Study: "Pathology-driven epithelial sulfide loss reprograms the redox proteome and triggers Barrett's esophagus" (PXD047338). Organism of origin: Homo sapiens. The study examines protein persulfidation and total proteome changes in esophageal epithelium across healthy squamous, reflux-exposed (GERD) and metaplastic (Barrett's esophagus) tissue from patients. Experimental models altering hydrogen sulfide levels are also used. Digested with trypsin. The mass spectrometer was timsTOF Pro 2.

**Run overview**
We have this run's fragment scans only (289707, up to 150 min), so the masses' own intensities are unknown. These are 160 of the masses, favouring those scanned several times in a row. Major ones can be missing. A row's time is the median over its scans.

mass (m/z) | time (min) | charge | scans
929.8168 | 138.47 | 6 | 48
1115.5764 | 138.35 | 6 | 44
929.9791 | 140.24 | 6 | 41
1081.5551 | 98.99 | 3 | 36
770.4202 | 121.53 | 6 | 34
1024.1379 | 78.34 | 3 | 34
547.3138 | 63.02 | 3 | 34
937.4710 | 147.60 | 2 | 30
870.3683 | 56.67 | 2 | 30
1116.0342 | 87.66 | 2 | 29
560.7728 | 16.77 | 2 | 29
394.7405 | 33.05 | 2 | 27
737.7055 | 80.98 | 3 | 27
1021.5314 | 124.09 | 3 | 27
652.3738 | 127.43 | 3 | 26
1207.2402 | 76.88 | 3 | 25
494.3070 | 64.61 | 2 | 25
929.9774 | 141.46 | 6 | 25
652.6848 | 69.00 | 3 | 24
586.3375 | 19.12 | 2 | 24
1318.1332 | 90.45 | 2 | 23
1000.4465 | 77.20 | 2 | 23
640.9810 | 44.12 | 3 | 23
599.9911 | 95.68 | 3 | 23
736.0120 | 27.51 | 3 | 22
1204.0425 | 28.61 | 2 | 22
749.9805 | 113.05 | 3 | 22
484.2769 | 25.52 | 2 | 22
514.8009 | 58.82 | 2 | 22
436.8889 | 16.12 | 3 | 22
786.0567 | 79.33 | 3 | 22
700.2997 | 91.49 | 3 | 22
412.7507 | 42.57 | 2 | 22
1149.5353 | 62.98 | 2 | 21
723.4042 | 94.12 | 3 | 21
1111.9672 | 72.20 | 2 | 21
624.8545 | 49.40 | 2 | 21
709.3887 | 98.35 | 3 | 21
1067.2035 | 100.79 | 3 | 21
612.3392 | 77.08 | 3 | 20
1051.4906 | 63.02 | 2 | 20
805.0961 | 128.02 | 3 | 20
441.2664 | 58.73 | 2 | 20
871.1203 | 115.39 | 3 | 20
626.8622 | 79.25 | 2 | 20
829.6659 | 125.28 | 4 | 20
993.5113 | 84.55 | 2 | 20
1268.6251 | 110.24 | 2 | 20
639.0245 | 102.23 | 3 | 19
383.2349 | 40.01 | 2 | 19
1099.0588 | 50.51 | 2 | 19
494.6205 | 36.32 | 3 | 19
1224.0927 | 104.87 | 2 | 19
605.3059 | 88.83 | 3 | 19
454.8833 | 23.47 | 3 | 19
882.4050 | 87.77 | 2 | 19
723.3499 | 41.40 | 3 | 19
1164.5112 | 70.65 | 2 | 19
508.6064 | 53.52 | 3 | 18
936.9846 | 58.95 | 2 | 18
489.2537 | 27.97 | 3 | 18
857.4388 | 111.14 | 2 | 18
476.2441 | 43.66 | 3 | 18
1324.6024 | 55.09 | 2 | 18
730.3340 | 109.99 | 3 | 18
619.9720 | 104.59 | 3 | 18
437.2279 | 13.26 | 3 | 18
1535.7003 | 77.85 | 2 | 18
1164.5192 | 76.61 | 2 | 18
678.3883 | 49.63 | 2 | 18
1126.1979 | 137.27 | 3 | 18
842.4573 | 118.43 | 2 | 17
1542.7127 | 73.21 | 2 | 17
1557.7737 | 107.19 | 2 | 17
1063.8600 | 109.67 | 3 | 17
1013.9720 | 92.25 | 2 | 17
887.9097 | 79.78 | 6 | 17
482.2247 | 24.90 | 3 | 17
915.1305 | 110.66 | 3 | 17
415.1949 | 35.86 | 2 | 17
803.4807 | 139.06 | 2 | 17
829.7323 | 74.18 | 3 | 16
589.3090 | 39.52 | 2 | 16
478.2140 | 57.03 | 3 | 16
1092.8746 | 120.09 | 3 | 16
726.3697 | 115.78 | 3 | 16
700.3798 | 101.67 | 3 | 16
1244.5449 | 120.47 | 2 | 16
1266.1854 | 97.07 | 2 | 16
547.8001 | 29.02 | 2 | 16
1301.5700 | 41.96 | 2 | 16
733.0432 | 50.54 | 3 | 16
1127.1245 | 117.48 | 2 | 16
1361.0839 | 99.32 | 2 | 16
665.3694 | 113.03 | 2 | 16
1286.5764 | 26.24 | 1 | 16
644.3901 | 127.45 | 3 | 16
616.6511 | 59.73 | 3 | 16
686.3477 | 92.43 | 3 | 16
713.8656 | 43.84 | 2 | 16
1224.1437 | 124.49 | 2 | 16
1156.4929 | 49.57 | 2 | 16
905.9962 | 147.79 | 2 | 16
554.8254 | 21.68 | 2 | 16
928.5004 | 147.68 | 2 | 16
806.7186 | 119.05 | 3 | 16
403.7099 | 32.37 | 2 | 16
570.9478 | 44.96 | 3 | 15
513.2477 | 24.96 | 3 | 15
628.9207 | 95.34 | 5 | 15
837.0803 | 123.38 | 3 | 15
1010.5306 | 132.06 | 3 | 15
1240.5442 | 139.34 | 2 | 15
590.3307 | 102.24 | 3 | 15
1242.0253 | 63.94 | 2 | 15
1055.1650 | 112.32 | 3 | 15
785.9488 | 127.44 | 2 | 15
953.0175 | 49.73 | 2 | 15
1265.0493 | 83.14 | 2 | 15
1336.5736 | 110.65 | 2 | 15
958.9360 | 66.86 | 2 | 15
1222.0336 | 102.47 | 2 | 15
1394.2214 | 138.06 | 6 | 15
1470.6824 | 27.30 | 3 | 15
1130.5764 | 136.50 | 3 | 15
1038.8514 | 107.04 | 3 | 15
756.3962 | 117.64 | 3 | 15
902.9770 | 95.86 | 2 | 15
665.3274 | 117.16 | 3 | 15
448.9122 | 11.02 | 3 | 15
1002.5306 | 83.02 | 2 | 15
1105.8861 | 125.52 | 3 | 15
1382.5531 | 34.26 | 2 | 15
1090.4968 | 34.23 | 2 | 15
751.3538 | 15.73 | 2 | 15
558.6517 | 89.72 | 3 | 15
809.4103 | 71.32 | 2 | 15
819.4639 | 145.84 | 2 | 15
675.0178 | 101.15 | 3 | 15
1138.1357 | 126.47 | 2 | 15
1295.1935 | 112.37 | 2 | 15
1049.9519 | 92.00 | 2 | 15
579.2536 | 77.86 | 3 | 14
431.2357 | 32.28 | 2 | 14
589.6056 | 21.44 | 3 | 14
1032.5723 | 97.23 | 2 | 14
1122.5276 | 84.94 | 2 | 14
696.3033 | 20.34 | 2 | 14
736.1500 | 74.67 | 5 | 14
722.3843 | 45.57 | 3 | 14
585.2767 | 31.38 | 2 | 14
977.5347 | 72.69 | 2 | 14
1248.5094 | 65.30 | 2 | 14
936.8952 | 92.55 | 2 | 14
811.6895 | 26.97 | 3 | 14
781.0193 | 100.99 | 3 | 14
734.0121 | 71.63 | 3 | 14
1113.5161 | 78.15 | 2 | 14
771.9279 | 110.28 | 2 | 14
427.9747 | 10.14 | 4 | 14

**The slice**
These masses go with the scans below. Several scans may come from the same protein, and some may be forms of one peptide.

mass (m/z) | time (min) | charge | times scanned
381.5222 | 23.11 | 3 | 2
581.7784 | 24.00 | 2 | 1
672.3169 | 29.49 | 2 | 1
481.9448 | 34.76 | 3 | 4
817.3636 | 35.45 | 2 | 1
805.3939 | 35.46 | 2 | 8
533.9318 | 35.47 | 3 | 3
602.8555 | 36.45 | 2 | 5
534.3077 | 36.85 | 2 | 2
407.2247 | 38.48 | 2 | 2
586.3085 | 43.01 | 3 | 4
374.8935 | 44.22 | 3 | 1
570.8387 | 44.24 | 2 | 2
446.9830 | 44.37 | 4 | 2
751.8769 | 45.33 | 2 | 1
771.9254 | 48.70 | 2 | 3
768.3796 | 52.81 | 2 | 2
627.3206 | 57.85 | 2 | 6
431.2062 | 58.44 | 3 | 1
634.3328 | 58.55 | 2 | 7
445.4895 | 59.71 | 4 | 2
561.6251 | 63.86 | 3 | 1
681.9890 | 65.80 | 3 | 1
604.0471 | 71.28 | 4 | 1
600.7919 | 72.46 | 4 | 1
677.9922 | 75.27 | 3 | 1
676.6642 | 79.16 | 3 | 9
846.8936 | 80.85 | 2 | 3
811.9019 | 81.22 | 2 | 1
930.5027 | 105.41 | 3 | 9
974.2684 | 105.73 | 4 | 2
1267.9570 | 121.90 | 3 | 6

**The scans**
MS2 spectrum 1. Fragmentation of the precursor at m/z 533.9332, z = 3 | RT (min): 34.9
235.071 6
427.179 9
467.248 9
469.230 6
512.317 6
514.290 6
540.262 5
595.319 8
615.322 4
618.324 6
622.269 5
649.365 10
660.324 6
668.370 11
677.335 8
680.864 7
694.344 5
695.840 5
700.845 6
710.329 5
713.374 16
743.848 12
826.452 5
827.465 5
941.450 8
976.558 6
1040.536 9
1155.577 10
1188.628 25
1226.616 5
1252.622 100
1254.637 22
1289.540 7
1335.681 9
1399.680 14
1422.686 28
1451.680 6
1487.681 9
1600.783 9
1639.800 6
Ion assignments: y11 at 1252.62, y13-CH4SO at 1422.69, y11-CH4SO at 1188.63, y6 at 713.37, y12 at 1399.68, y13 2+ at 743.85, y10 at 1155.58, int(PDVD) at 427.18, y9 at 1040.54, y5-CH4SO at 512.32, b7-CH4SO at 710.33, int(PDVDL) at 540.26, y7 at 826.45
Candidate peptides:
1. ISM[Oxidation]PDVDLHM[Oxidation]KGPK - 0.99
From: Neuroblast differentiation-associated protein AHNAK (AHNAK, Q09666)

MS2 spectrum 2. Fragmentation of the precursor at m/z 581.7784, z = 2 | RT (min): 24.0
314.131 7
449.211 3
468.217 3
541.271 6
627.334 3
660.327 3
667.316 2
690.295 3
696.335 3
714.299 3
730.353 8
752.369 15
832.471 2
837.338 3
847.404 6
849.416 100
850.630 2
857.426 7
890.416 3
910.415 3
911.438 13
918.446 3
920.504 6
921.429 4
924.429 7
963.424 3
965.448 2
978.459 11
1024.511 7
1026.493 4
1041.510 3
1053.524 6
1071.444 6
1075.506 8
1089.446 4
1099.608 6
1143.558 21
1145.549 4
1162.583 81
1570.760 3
Ion assignments: y7 at 849.42, y6 at 752.37, y8 at 978.46, y9 at 1075.51, b3 at 314.13, b5 at 468.22, y3-NH3 at 449.21
Candidate peptides:
1. SPEPGQTW[Trp->Kynurenin]TR - 0.85
2. something unlisted - 0.15
From: Neuroblast differentiation-associated protein AHNAK (AHNAK, Q09666)

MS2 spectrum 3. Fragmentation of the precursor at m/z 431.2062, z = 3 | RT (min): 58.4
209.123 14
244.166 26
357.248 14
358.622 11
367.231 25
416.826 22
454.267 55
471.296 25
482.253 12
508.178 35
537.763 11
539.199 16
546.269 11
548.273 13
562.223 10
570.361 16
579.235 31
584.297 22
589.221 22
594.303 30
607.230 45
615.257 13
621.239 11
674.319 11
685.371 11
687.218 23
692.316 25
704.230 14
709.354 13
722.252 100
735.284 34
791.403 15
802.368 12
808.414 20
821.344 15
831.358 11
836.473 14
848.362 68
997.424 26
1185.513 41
Ion assignments: b7 at 722.25, y4-NH3 at 454.27, y2 at 244.17, y4 at 471.30, y6-NH3 at 692.32, y7 at 808.41, y5 at 570.36, y7-NH3 at 791.40, y3 at 357.25, y6 at 709.35, y10 2+ at 546.27, y10-NH3 2+ at 537.76
Candidate peptides:
1. AEGPEVDVNLPK and an aluminium ion in place of three protons (+23.958 Da), position not fixed by the fragments - 0.90
From: Neuroblast differentiation-associated protein AHNAK (AHNAK, Q09666)

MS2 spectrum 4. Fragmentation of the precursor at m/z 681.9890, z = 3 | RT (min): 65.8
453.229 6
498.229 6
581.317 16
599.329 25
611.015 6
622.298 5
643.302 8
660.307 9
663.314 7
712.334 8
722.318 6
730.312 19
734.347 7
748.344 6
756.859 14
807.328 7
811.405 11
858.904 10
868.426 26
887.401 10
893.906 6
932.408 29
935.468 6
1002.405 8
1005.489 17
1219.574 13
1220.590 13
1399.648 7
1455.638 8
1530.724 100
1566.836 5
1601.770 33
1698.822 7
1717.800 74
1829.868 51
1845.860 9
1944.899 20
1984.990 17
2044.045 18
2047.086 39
Ion assignments: y13 at 1530.72, y16 at 1829.87, y14 at 1601.77, y7 at 868.43, y4 at 599.33, y17 at 1944.90, y8 at 1005.49, y4-H2O at 581.32, y13-H2O 2+ at 756.86, y10 at 1219.57, y6 at 811.41, y15 2+ at 858.90
Candidate peptides:
1. VDIDAPDVDVHGPDW[Oxidation]HLK - 0.70
2. VDIDAPDVDVHGPDWH[Oxidation]LK - 0.05
3. something unlisted - 0.25
The doubt is over which residue is modified.
From: Neuroblast differentiation-associated protein AHNAK (AHNAK, Q09666), if the peptide is right

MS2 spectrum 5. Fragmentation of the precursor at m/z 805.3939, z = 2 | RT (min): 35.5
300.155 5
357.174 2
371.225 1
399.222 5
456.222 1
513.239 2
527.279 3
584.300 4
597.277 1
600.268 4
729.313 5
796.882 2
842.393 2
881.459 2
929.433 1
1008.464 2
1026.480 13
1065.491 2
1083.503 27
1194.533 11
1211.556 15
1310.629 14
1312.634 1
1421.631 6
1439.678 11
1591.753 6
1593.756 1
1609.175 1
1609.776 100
Ion assignments: p at 1609.78, y11 at 1083.50, y12 at 1211.56, y13 at 1310.63, y10 at 1026.48, y14 at 1439.68, y12-NH3 at 1194.53, b3 at 300.16, b4 at 399.22, y7 at 729.31, b6 at 584.30, y6 at 600.27, b5 at 527.28, y10-H2O at 1008.46, p-NH3 2+ at 796.88, y11-H2O at 1065.49, y5 at 513.24, int(EVQ) at 357.17, y8 at 842.39, b9 at 881.46, y4 at 456.22, y9 at 929.43, a4 at 371.23, y12-H2O 2+ at 597.28
Candidate peptides:
1. AVEVQGPSLESGDHGK - 0.99
From: Neuroblast differentiation-associated protein AHNAK (AHNAK, Q09666)

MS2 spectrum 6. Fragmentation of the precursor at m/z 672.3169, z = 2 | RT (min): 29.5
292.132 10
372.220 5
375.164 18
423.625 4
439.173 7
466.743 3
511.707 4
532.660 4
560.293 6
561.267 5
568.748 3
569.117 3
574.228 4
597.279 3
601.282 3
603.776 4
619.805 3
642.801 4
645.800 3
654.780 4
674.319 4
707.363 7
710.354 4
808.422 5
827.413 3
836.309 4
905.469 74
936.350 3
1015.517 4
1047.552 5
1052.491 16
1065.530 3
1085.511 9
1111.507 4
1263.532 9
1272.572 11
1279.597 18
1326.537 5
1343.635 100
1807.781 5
Ion assignments: y9 at 905.47, b3-CH4SO at 375.16, y10 at 1052.49, b2 at 292.13, y7 at 707.36, b3 at 439.17, y6 at 560.29, y8 at 808.42, y4 at 372.22
Candidate peptides:
1. M[Dioxidation]KM[Oxidation]PTFSTPGAK - 0.80
2. something unlisted - 0.20
From: Neuroblast differentiation-associated protein AHNAK (AHNAK, Q09666), if the peptide is right

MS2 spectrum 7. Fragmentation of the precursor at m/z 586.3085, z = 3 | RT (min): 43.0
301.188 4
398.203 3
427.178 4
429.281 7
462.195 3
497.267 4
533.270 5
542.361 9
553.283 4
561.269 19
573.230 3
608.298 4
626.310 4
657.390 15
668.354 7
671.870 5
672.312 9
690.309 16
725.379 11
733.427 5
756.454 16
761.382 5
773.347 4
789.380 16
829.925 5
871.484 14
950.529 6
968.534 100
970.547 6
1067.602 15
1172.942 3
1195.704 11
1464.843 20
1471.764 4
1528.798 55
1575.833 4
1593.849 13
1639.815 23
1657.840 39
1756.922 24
Ion assignments: y9 at 968.53, y14 at 1528.80, y15 at 1657.84, y15-H2O at 1639.82, b7 at 789.38, y7 at 756.45, b6 at 690.31, y10 at 1067.60, y6 at 657.39, y8 at 871.48, y15-CH4SO at 1593.85, b7-CH4SO at 725.38, y11 at 1195.70, y5 at 542.36, int(PDVDIK) at 668.35, y4 at 429.28, y9-H2O at 950.53, y12 2+ at 671.87, a7 at 761.38, int(PDVD) at 427.18, b6-CH4SO at 626.31, y15 3+ at 553.28, y3 at 301.19, y13 at 1471.76
Candidate peptides:
1. VEGEM[Oxidation]KVPDVDIKGPK - 0.99
From: Neuroblast differentiation-associated protein AHNAK (AHNAK, Q09666)

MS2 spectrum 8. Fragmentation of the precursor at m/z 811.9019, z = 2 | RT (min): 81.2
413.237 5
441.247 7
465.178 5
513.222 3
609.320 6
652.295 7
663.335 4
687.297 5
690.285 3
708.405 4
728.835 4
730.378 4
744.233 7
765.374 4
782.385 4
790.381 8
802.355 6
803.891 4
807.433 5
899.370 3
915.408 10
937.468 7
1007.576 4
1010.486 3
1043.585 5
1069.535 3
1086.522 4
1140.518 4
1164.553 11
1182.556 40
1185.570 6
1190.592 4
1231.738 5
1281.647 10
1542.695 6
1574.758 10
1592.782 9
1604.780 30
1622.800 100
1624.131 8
Ion assignments: p at 1622.80, y12 at 1182.56, y12-H2O at 1164.55, y13 at 1281.65, y9 at 915.41, b5 at 441.25, b8 at 708.41, y7 at 663.34
Candidate peptides:
1. GGVQVPAVDISSSLGGR with an aluminium ion in place of three protons (+23.958 Da); the site is not settled - 0.40
2. something unlisted - 0.60
From: Neuroblast differentiation-associated protein AHNAK (AHNAK, Q09666), if the peptide is right

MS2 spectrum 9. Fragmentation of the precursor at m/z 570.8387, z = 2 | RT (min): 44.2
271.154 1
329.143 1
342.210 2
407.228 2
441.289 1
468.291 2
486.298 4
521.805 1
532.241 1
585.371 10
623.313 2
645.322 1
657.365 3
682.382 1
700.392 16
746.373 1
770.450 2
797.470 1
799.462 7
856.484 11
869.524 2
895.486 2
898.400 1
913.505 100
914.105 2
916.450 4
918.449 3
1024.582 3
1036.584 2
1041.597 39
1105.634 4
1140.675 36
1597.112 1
Ion assignments: y9 at 913.51, y10 at 1041.60, y6 at 700.39, y8 at 856.48, y5 at 585.37, y7 at 799.46, y4 at 486.30, y10-NH3 at 1024.58, y4-H2O at 468.29, b4 at 342.21, y9-H2O at 895.49, b9 at 869.52, y6-H2O at 682.38, b5 at 441.29, int(GGVD) at 329.14
Candidate peptides:
1. VKGGVDVTLPR - 0.99
From: Neuroblast differentiation-associated protein AHNAK (AHNAK, Q09666)

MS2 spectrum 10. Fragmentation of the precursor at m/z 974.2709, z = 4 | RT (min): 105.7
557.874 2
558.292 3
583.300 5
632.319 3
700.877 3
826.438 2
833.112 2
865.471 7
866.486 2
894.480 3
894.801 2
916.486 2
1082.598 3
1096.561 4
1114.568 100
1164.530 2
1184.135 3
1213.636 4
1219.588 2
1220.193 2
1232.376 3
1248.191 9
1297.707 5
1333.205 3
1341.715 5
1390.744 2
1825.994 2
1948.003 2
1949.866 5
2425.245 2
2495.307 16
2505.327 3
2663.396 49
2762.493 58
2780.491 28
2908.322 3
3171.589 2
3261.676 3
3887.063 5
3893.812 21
Ion assignments: y11 at 1114.57, b28-H2O at 2762.49, b27-H2O at 2663.40, b28 at 2780.49, b25 at 2495.31, b25 2+ at 1248.19, b26 3+ at 865.47, b26 2+ at 1297.71, b6 at 583.30, y12 at 1213.64, y11-H2O at 1096.56, y6 at 632.32, b27 3+ at 894.48, b9 at 826.44, b28 2+ at 1390.74
Candidate peptides:
1. VSAPEVSVGHK[Methyl]GGKPGLTIQAPQLEVSVPSANIEGLEGK - 0.10
2. VSAPEVSVGHKGGK[Methyl]PGLTIQAPQLEVSVPSANIEGLEGK - 0.10
3. VSAPEVSVGHKGGKPGLTIQAPQLE[Methyl]VSVPSANIEGLEGK - 0.10
4. something unlisted - 0.70
The doubt is over which residue is modified.
From: Neuroblast differentiation-associated protein AHNAK (AHNAK, Q09666), if the peptide is right

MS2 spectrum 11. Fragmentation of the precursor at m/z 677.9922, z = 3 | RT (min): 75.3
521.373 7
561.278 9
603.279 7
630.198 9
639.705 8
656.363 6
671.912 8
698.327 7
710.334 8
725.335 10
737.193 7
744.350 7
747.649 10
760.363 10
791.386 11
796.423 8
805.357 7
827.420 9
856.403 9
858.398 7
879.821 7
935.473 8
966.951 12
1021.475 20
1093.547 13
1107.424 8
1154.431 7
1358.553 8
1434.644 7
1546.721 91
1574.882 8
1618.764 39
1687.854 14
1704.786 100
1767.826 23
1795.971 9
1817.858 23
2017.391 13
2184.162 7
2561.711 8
Ion assignments: y15 at 1704.79, y13 at 1546.72, y16 at 1817.86, y8 at 1021.48, y17 2+ at 966.95, y12 2+ at 725.34, b7 at 698.33, b12 2+ at 603.28
Candidate peptides:
1. VDISAPDVDVHGPDW[Dioxidation]HLK - 0.30
2. something unlisted - 0.70
From: Neuroblast differentiation-associated protein AHNAK (AHNAK, Q09666), if the peptide is right

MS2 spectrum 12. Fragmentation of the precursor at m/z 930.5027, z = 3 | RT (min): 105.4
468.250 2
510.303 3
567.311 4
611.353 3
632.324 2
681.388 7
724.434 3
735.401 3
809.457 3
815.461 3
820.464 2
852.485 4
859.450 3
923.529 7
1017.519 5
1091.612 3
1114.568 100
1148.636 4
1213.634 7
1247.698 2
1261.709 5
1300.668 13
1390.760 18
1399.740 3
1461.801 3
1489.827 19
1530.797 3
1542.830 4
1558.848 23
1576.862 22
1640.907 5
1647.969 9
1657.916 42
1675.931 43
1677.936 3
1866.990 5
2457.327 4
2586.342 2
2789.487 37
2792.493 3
Ion assignments: y11 at 1114.57, b17 at 1675.93, b17-H2O at 1657.92, p at 2789.49, b16-H2O at 1558.85, b16 at 1576.86, b15 at 1489.83, b14 at 1390.76, y13 at 1300.67, b10 at 923.53, y12 at 1213.63, y18 at 1866.99, b13 at 1261.71, y10 at 1017.52, int(PQLEV) at 567.31, b12 at 1148.64, b9 at 852.49, b25 at 2457.33, b8 at 724.43, y8 at 859.45, y14 at 1399.74, b6 at 510.30, b7 at 611.35, b26 at 2586.34, y6 at 632.32
Candidate peptides:
1. GGKPGLTIQAPQLEVSVPSANIEGLEGK - 0.99
From: Neuroblast differentiation-associated protein AHNAK (AHNAK, Q09666)

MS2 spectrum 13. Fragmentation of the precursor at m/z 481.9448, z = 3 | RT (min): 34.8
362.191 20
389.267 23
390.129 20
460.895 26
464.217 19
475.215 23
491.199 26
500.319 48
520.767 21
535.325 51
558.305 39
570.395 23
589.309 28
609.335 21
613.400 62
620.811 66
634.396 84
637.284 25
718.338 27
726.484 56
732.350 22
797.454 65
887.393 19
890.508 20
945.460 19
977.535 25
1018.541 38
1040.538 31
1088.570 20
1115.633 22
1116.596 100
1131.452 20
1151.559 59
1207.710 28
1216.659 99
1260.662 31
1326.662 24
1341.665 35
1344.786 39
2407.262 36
Ion assignments: y10 at 1216.66, y5 at 613.40, y6 at 726.48, y4 at 500.32, y9 2+ at 558.31, y8 at 1018.54, b6 at 718.34, y9 at 1115.63, int(PEM[Dioxidation]) at 390.13
Candidate peptides:
1. VKTPEM[Dioxidation]IIQKPK - 0.90
From: Neuroblast differentiation-associated protein AHNAK (AHNAK, Q09666)

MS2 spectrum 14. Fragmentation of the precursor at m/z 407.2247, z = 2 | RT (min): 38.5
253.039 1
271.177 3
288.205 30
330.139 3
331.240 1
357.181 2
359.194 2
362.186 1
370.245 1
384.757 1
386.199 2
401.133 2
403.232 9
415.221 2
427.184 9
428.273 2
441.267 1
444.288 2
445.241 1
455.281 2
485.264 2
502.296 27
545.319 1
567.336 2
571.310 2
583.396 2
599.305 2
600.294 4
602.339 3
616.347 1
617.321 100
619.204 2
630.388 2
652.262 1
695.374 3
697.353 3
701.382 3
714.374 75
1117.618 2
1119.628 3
Ion assignments: y5 at 617.32, y6 at 714.37, y2 at 288.21, y4 at 502.30, y3 at 403.23, y5-NH3 at 600.29, y6-NH3 at 697.35, y2-NH3 at 271.18, y3-NH3 at 386.20, y4-NH3 at 485.26, y5-H2O at 599.31
Candidate peptides:
1. VPDVDIR - 0.99
From: Neuroblast differentiation-associated protein AHNAK (AHNAK, Q09666)

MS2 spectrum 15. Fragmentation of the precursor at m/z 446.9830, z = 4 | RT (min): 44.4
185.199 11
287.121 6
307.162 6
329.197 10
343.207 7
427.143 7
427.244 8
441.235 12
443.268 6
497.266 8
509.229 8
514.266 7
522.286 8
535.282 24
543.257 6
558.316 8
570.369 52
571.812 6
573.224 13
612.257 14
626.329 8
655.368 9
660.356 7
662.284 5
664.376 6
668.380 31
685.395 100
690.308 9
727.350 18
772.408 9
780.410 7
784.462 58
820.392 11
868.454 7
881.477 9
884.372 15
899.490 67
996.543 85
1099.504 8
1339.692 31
Ion assignments: y6 at 685.40, y9 at 996.54, y8 at 899.49, y7 at 784.46, y5 at 570.37, b6 at 690.31, y8-H2O at 881.48
Candidate peptides:
1. VEGEM[Oxidation]KVPDVDIRGPK - 0.90
From: Neuroblast differentiation-associated protein AHNAK (AHNAK, Q09666)

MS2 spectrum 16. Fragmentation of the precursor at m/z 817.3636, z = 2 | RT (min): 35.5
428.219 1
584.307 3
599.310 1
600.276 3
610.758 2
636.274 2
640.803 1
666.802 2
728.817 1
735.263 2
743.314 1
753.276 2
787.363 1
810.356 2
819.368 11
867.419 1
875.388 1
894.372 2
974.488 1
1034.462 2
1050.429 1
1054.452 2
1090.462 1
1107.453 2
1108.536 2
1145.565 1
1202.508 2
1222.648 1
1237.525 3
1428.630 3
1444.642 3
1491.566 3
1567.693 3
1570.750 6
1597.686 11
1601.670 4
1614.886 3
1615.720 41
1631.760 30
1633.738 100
Ion assignments: p at 1633.74, b6 at 584.31, y6 at 600.28, y7-H2O at 735.26, y7 at 753.28, b10 at 1034.46, y11 at 1107.45, y10 at 1050.43
Candidate peptides:
1. AVEVQGPSLESGDHGK plus an aluminium ion in place of three protons (+23.958 Da), site not determined - 0.40
2. something unlisted - 0.60
From: Neuroblast differentiation-associated protein AHNAK (AHNAK, Q09666), if the peptide is right

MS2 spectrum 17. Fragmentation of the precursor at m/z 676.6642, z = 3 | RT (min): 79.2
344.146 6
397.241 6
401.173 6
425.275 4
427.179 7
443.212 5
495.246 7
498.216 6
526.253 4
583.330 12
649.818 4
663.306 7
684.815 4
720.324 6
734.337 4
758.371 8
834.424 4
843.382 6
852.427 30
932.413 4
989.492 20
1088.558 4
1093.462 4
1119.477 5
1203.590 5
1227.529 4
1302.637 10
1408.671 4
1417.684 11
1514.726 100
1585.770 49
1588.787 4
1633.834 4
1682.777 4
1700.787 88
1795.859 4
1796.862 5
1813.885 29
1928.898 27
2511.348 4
Ion assignments: y13 at 1514.73, y15 at 1700.79, y14 at 1585.77, y7 at 852.43, y16 at 1813.89, y17 at 1928.90, y8 at 989.49, y4 at 583.33, y12 at 1417.68, y11 at 1302.64, y8 2+ at 495.25, int(PDVDVH) at 663.31, int(PDVD) at 427.18, int(DID) at 344.15, b4 at 443.21, y10 at 1203.59, y16-NH3 at 1796.86, y9 at 1088.56, y7-H2O at 834.42, y15-H2O at 1682.78, b17-H2O 2+ at 932.41, y16-H2O at 1795.86
Candidate peptides:
1. VDIDAPDVDVHGPDWHLK - 0.99
From: Neuroblast differentiation-associated protein AHNAK (AHNAK, Q09666)

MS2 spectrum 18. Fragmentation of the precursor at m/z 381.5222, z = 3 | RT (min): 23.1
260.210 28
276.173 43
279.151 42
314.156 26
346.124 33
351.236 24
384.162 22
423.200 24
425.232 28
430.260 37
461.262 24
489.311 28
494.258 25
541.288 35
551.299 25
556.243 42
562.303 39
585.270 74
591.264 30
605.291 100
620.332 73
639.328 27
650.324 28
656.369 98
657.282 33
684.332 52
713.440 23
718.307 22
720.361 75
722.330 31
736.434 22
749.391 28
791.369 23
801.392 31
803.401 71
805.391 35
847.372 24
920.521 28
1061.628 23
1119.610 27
Ion assignments: y5-H2O at 605.29, y6 at 720.36, y7-CH4SO at 803.40, b2 at 276.17, y4 at 494.26, b3 at 423.20
Candidate peptides:
1. FKM[Oxidation]PEM[Oxidation]SIK - 0.90
From: Neuroblast differentiation-associated protein AHNAK (AHNAK, Q09666)

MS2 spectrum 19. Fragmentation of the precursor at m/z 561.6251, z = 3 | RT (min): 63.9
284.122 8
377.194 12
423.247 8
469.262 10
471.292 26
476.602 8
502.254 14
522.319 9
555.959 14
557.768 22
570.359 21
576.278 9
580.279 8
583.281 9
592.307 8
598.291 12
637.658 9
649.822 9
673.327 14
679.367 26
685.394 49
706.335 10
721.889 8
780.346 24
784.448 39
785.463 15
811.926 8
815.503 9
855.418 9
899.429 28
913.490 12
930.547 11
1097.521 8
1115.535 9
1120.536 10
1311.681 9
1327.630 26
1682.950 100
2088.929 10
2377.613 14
Ion assignments: y6 at 685.39, y7 at 784.45, b9 at 899.43, y4 at 471.29, y5 at 570.36, p-NH3 3+ at 555.96, b7 at 673.33, y8 at 913.49, b6-H2O at 598.29, b5-H2O at 469.26, int(EGP) at 284.12
Candidate peptides:
1. PGFKGEGPEVDVNLPK - 0.90
From: Neuroblast differentiation-associated protein AHNAK (AHNAK, Q09666)

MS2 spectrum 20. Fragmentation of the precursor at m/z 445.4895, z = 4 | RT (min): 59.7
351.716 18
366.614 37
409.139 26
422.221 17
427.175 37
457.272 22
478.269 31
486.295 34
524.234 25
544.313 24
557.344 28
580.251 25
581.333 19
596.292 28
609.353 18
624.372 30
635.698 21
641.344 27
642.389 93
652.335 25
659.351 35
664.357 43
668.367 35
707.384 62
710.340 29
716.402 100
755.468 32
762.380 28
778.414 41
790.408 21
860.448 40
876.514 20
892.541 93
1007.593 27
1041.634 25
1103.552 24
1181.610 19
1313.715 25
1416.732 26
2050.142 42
Ion assignments: y13 2+ at 716.40, y6 at 642.39, y8 at 892.54, y13-H2O 2+ at 707.38, y12-NH3 2+ at 659.35, y7 at 755.47, y4 at 457.27
Candidate peptides:
1. ISM[Oxidation]PDVDLHLKGPNVK - 0.90
From: Neuroblast differentiation-associated protein AHNAK (AHNAK, Q09666)

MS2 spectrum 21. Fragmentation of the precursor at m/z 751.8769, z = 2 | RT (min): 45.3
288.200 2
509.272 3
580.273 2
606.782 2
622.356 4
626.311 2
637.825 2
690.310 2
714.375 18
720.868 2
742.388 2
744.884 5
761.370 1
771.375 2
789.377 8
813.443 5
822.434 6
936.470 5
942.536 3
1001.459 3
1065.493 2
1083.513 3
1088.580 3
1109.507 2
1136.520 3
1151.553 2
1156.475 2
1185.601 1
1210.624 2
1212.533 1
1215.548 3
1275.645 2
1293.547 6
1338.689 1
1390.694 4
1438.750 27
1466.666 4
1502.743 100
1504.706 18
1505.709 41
Relative to scan 15, the neutral mass is about 282.16 Da lighter. Shared peaks include scan 15's b6. Moved by the same mass: that scan's y5 to 288.20 (y2 here), y9 to 714.38 (y6 here).
Ion assignments: p at 1502.74, y6 at 714.38, b7 at 789.38, y7 at 813.44, b9 at 1001.46, y9 at 1088.58, b10-NH3 at 1083.51, b11 at 1215.55, b6-CH4SO at 626.31, b6 at 690.31, b7-H2O at 771.38, y11 2+ at 637.83, y2 at 288.20, b11-CH4SO at 1151.55
Candidate peptides:
1. VEGEM[Oxidation]KVPDVDIR - 0.99
From: Neuroblast differentiation-associated protein AHNAK (AHNAK, Q09666)
Looks chimeric with: YEEM[Oxidation]NAEISQFK (2+), giving y4 at 509.27, y5 at 622.36, y7 at 822.43, y8 at 936.47

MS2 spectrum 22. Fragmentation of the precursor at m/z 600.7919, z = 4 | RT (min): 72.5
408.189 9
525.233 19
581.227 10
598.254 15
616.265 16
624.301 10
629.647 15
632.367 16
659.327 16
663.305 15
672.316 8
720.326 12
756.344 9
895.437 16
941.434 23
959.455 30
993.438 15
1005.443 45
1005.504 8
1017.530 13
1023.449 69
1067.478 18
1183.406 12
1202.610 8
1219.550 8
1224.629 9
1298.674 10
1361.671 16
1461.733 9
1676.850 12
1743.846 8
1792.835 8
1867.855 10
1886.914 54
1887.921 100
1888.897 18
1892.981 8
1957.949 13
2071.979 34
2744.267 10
Compared with scan 17, this peptide measures about 372.17 Da heavier. Shifted by that mass: scan 17's y8 to 1361.67 (y11 here), y13 to 1886.91 (y16 here), y14 to 1957.95 (y17 here).
Ion assignments: y16 isotope at 1887.92, y16 at 1886.91, b17 2+ at 941.43, y11 at 1361.67, y15 2+ at 895.44, y16 3+ at 629.65, int(PDVDVH) at 663.31, y17 at 1957.95, y10 at 1224.63, b18 2+ at 1005.50
Candidate peptides:
1. VDIDAPDVDVHGPDWHLKM[Oxidation]PK - 0.90
From: Neuroblast differentiation-associated protein AHNAK (AHNAK, Q09666)

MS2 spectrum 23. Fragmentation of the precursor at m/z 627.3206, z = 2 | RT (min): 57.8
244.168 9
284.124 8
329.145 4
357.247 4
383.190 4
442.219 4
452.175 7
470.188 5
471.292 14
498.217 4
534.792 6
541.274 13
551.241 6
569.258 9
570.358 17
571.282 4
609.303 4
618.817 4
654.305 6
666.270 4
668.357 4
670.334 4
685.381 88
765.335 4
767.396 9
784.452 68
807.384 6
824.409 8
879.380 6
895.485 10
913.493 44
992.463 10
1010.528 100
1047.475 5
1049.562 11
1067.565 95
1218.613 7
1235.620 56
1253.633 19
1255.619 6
Against scan 19, this peptide measures about 429.23 Da lighter. Shared peaks include that scan's y4, y5, y6, y7 and y8.
Ion assignments: y9 at 1010.53, y10 at 1067.57, y6 at 685.38, y7 at 784.45, y8 at 913.49, p at 1253.63, y5 at 570.36, y4 at 471.29, y10-H2O at 1049.56, y8-H2O at 895.49, b10-H2O at 992.46, y2 at 244.17, b6 at 569.26, int(EGP) at 284.12, b5-H2O at 452.18, b6-H2O at 551.24, b9-H2O at 879.38, int(PEVDVN) at 654.31, b5 at 470.19, y6-NH3 at 668.36, b8-H2O at 765.34, y3 at 357.25, int(DVN) at 329.15, b7-H2O at 666.27, int(GPEV) at 383.19, p-NH3 2+ at 618.82
Candidate peptides:
1. GEGPEVDVNLPK - 0.99
From: Neuroblast differentiation-associated protein AHNAK (AHNAK, Q09666)

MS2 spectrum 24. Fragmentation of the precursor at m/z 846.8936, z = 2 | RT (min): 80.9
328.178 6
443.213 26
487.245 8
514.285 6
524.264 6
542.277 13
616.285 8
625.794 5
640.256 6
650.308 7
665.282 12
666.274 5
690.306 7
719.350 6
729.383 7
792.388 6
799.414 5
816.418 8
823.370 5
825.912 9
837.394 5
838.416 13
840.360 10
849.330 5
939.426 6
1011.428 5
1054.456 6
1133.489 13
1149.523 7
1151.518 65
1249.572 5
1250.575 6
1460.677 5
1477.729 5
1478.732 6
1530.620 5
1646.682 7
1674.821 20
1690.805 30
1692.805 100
Ion assignments: y11 at 1151.52, b4 at 443.21, y11-H2O at 1133.49, b5 at 542.28, y5 at 487.25, y8 at 816.42, y6 at 616.29, y7 at 729.38, y13 2+ at 690.31, b5-H2O at 524.26, a5 at 514.29, y10 at 1054.46, y12 at 1250.58, y14-H2O at 1460.68, y12 2+ at 625.79
Candidate peptides:
1. VDVEVPDVSLEGPEGK, carrying an aluminium ion in place of three protons (+23.958 Da) at an undetermined site - 0.90
From: Neuroblast differentiation-associated protein AHNAK (AHNAK, Q09666)

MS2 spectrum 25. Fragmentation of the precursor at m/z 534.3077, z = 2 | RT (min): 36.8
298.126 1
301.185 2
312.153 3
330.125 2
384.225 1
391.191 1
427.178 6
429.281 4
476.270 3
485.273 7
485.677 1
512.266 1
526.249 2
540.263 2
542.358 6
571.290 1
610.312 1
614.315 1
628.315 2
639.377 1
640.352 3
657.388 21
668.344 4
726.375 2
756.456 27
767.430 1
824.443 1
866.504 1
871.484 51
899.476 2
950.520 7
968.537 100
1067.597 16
Against scan 7, the neutral mass is about 689.30 Da lighter. Shared peaks include that scan's y3, y4, y5, y6, y7, y8 and y9.
Ion assignments: y9 at 968.54, y8 at 871.48, y7 at 756.46, y6 at 657.39, p at 1067.60, y9-H2O at 950.52, y5 at 542.36, int(PDVD) at 427.18, y4 at 429.28, b3 at 312.15, int(DVD) at 330.13, y3 at 301.19, b5 at 526.25, int(PDVDI) at 540.26, b8 at 824.44, b7 at 767.43, y6-H2O at 639.38
Candidate peptides:
1. VPDVDIKGPK - 0.99
From: Neuroblast differentiation-associated protein AHNAK (AHNAK, Q09666)

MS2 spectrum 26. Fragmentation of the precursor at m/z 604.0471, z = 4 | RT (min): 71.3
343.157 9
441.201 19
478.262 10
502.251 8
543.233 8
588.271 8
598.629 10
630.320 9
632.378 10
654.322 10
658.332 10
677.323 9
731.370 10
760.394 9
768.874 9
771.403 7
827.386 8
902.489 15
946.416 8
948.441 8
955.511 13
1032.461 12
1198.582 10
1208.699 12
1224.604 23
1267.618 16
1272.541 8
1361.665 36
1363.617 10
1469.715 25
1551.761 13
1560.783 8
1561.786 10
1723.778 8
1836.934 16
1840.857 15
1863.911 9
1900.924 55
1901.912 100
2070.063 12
Ion assignments: y16 isotope at 1901.91, y16 at 1900.92, y11 at 1361.67, y10 at 1224.60, y16-CH4SO at 1836.93, y7 at 955.51, y5 at 632.38, y7 2+ at 478.26, int(PDVEVH) at 677.32, int(DIN) at 343.16
Candidate peptides:
1. VDINAPDVEVHGPDWHLKM[Oxidation]PK - 0.90
From: Neuroblast differentiation-associated protein AHNAK (AHNAK, Q09666)

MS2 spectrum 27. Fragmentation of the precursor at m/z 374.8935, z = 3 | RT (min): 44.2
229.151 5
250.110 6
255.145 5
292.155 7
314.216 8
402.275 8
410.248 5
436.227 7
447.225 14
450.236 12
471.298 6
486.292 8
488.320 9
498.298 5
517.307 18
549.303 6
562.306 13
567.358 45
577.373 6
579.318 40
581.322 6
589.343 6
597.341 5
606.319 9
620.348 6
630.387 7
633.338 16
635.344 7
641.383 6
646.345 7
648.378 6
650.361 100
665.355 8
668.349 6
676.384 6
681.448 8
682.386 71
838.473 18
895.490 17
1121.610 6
Ion assignments: y6 at 682.39, y5 at 567.36, y8 at 838.47, y9 at 895.49, y6-NH3 at 665.36, y2-NH3 at 255.15
Candidate peptides:
1. VKGGVDVT[Dehydrated]LPR - 0.35
2. something unlisted - 0.65
From: Neuroblast differentiation-associated protein AHNAK (AHNAK, Q09666), if the peptide is right

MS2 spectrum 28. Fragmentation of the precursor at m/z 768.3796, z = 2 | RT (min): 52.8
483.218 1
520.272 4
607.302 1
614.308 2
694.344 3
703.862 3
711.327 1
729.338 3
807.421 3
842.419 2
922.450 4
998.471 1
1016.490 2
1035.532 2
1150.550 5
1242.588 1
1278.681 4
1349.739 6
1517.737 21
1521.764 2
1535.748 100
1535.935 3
Ion assignments: p at 1535.75, y10 at 1150.55, y8 at 922.45, y11 at 1278.68, y4 at 520.27, y6 at 694.34, y13 2+ at 703.86, b7 at 729.34, y7 at 807.42, b6 at 614.31, b10 at 1016.49, b8 at 842.42, y9 at 1035.53, b7-H2O at 711.33, b5-H2O at 483.22, b10-H2O at 998.47, b12 at 1242.59, y5 at 607.30
Candidate peptides:
1. EGAKDIDISSPEFK - 0.99
From: Neuroblast differentiation-associated protein AHNAK (AHNAK, Q09666)

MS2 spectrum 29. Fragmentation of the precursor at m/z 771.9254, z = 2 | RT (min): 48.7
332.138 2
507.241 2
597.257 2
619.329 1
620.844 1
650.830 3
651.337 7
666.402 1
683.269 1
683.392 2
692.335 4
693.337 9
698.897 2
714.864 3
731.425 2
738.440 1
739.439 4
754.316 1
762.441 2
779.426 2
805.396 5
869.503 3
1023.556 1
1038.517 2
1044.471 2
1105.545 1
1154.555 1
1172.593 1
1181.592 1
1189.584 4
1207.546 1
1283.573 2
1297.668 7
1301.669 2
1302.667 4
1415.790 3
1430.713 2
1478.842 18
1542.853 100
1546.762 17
Ion assignments: p at 1542.85, b12 at 1297.67, y12 2+ at 651.34, y7 at 805.40, y6 at 692.34, y8-CH4SO at 869.50, y12 at 1301.67, b7 at 738.44
Candidate peptides:
1. LKGPDVKLPDM[Oxidation]SVK - 0.90
From: Neuroblast differentiation-associated protein AHNAK (AHNAK, Q09666)

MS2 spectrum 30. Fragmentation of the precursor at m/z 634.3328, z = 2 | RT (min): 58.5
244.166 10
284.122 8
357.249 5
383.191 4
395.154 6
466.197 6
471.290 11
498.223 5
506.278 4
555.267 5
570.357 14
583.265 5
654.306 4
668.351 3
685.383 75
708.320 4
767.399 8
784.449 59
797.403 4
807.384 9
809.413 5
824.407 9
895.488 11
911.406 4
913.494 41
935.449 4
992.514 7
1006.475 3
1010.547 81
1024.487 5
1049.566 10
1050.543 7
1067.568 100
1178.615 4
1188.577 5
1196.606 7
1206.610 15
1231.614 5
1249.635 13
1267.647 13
Relative to scan 3, this peptide measures about 23.95 Da lighter. Shared peaks include scan 3's y2, y3, y4 and y5.
Ion assignments: y10 at 1067.57, y9 at 1010.55, y6 at 685.38, y7 at 784.45, y8 at 913.49, y5 at 570.36, p at 1267.65, y4 at 471.29, y8-H2O at 895.49, y10-H2O at 1049.57, y2 at 244.17, int(EGP) at 284.12, y11 at 1196.61, y10-NH3 at 1050.54, b5-H2O at 466.20, b10 at 1024.49, y3 at 357.25, b6 at 583.27, b9 at 911.41, int(PEVDVN) at 654.31, int(GPEV) at 383.19, b10-H2O at 1006.48, y6-NH3 at 668.35
Candidate peptides:
1. AEGPEVDVNLPK - 0.99
From: Neuroblast differentiation-associated protein AHNAK (AHNAK, Q09666)

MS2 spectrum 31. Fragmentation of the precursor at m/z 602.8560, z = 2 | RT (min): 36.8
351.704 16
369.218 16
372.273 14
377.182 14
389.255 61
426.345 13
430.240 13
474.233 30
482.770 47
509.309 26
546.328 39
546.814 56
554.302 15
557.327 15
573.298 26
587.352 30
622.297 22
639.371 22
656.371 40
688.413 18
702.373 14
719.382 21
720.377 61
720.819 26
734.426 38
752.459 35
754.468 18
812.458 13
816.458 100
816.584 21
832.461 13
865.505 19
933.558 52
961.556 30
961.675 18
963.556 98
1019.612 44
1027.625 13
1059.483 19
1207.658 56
Ion assignments: y7 at 816.46, b3 at 389.26, a8 at 933.56, y9 2+ at 546.33, b5 at 587.35, b8 at 961.56, y6-NH3 at 702.37, y9-CH4SO at 1027.63
Candidate peptides:
1. IKFPTM[Oxidation]KVPK - 0.90
From: Neuroblast differentiation-associated protein AHNAK (AHNAK, Q09666)

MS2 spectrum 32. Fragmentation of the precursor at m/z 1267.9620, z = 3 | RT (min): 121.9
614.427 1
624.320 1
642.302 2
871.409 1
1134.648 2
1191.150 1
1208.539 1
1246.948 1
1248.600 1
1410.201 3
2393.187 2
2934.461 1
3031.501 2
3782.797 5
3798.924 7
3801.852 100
Ion assignments: p at 3801.85, b6 at 642.30, y22 at 2393.19, b9 at 871.41
Candidate peptides:
1. EGDQIVGATIYFDNLQSGEVTQLLNTM[Oxidation]GHHTVGLK - 0.60
2. something unlisted - 0.40
From: Neuroblast differentiation-associated protein AHNAK (AHNAK, Q09666), if the peptide is right

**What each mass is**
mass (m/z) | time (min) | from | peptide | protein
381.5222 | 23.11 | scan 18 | FKM[Oxidation]PEM[Oxidation]SIK | AHNAK
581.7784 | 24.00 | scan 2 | SPEPGQTW[Trp->Kynurenin]TR | AHNAK
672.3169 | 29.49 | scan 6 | M[Dioxidation]KM[Oxidation]PTFSTPGAK (uncertain) | AHNAK, if the peptide is right
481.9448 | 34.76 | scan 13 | VKTPEM[Dioxidation]IIQKPK | AHNAK
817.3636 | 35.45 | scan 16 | AVEVQGPSLESGDHGK + an aluminium ion in place of three protons (+23.958 Da) (site open) (only a guess) | AHNAK, if the peptide is right
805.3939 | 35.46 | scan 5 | AVEVQGPSLESGDHGK | AHNAK
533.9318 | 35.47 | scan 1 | ISM[Oxidation]PDVDLHM[Oxidation]KGPK | AHNAK
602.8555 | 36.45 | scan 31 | IKFPTM[Oxidation]KVPK | AHNAK
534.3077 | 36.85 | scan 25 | VPDVDIKGPK | AHNAK
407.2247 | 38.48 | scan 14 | VPDVDIR | AHNAK
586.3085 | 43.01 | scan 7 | VEGEM[Oxidation]KVPDVDIKGPK | AHNAK
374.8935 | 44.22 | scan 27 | VKGGVDVT[Dehydrated]LPR (only a guess) | AHNAK, if the peptide is right
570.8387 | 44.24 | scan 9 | VKGGVDVTLPR | AHNAK
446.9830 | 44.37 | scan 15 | VEGEM[Oxidation]KVPDVDIRGPK | AHNAK
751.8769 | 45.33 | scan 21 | VEGEM[Oxidation]KVPDVDIR | AHNAK
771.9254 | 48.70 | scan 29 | LKGPDVKLPDM[Oxidation]SVK | AHNAK
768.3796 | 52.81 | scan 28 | EGAKDIDISSPEFK | AHNAK
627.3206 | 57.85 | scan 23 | GEGPEVDVNLPK | AHNAK
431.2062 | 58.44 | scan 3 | AEGPEVDVNLPK plus an aluminium ion in place of three protons (+23.958 Da), site not determined | AHNAK
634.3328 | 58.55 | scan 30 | AEGPEVDVNLPK | AHNAK
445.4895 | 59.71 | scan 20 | ISM[Oxidation]PDVDLHLKGPNVK | AHNAK
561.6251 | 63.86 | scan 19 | PGFKGEGPEVDVNLPK | AHNAK
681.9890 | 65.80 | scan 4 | VDIDAPDVDVHGPDW[Oxidation]HLK (uncertain) | AHNAK, if the peptide is right
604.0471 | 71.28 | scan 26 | VDINAPDVEVHGPDWHLKM[Oxidation]PK | AHNAK
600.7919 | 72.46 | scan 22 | VDIDAPDVDVHGPDWHLKM[Oxidation]PK | AHNAK
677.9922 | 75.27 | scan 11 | VDISAPDVDVHGPDW[Dioxidation]HLK (only a guess) | AHNAK, if the peptide is right
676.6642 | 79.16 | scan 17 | VDIDAPDVDVHGPDWHLK | AHNAK
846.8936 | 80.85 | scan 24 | VDVEVPDVSLEGPEGK with an aluminium ion in place of three protons (+23.958 Da); the site is not settled | AHNAK
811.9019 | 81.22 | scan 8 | GGVQVPAVDISSSLGGR + an aluminium ion in place of three protons (+23.958 Da) (site open) (only a guess) | AHNAK, if the peptide is right
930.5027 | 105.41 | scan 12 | GGKPGLTIQAPQLEVSVPSANIEGLEGK | AHNAK
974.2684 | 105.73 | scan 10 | VSAPEVSVGHK[Methyl]GGKPGLTIQAPQLEVSVPSANIEGLEGK (only a guess) | AHNAK, if the peptide is right
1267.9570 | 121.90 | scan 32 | EGDQIVGATIYFDNLQSGEVTQLLNTM[Oxidation]GHHTVGLK (uncertain) | AHNAK, if the peptide is right

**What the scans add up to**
- Scans 1, 2, 3, 5, 7, 9, 12, 13, 14, 15, 17, 18, 19, 20, 21, 22, 23, 24, 25, 26, 28, 29, 30 and 31: 23 peptides of Neuroblast differentiation-associated protein AHNAK (AHNAK, Q09666). These scans cover residues 93-102, 168-181, 288-313, 342-369, 488-499, 583-593, 680-693, 731-751, 764-775, 818-833, 946-959, 1098-1104, 1141-1152, 1290-1305, 1348-1363, 1439-1447, 1492-1512, 2209-2224 and 2254-2269 of its 5890 residues. Scans 4, 6, 8, 10, 11, 16, 27 and 32 may belong here too.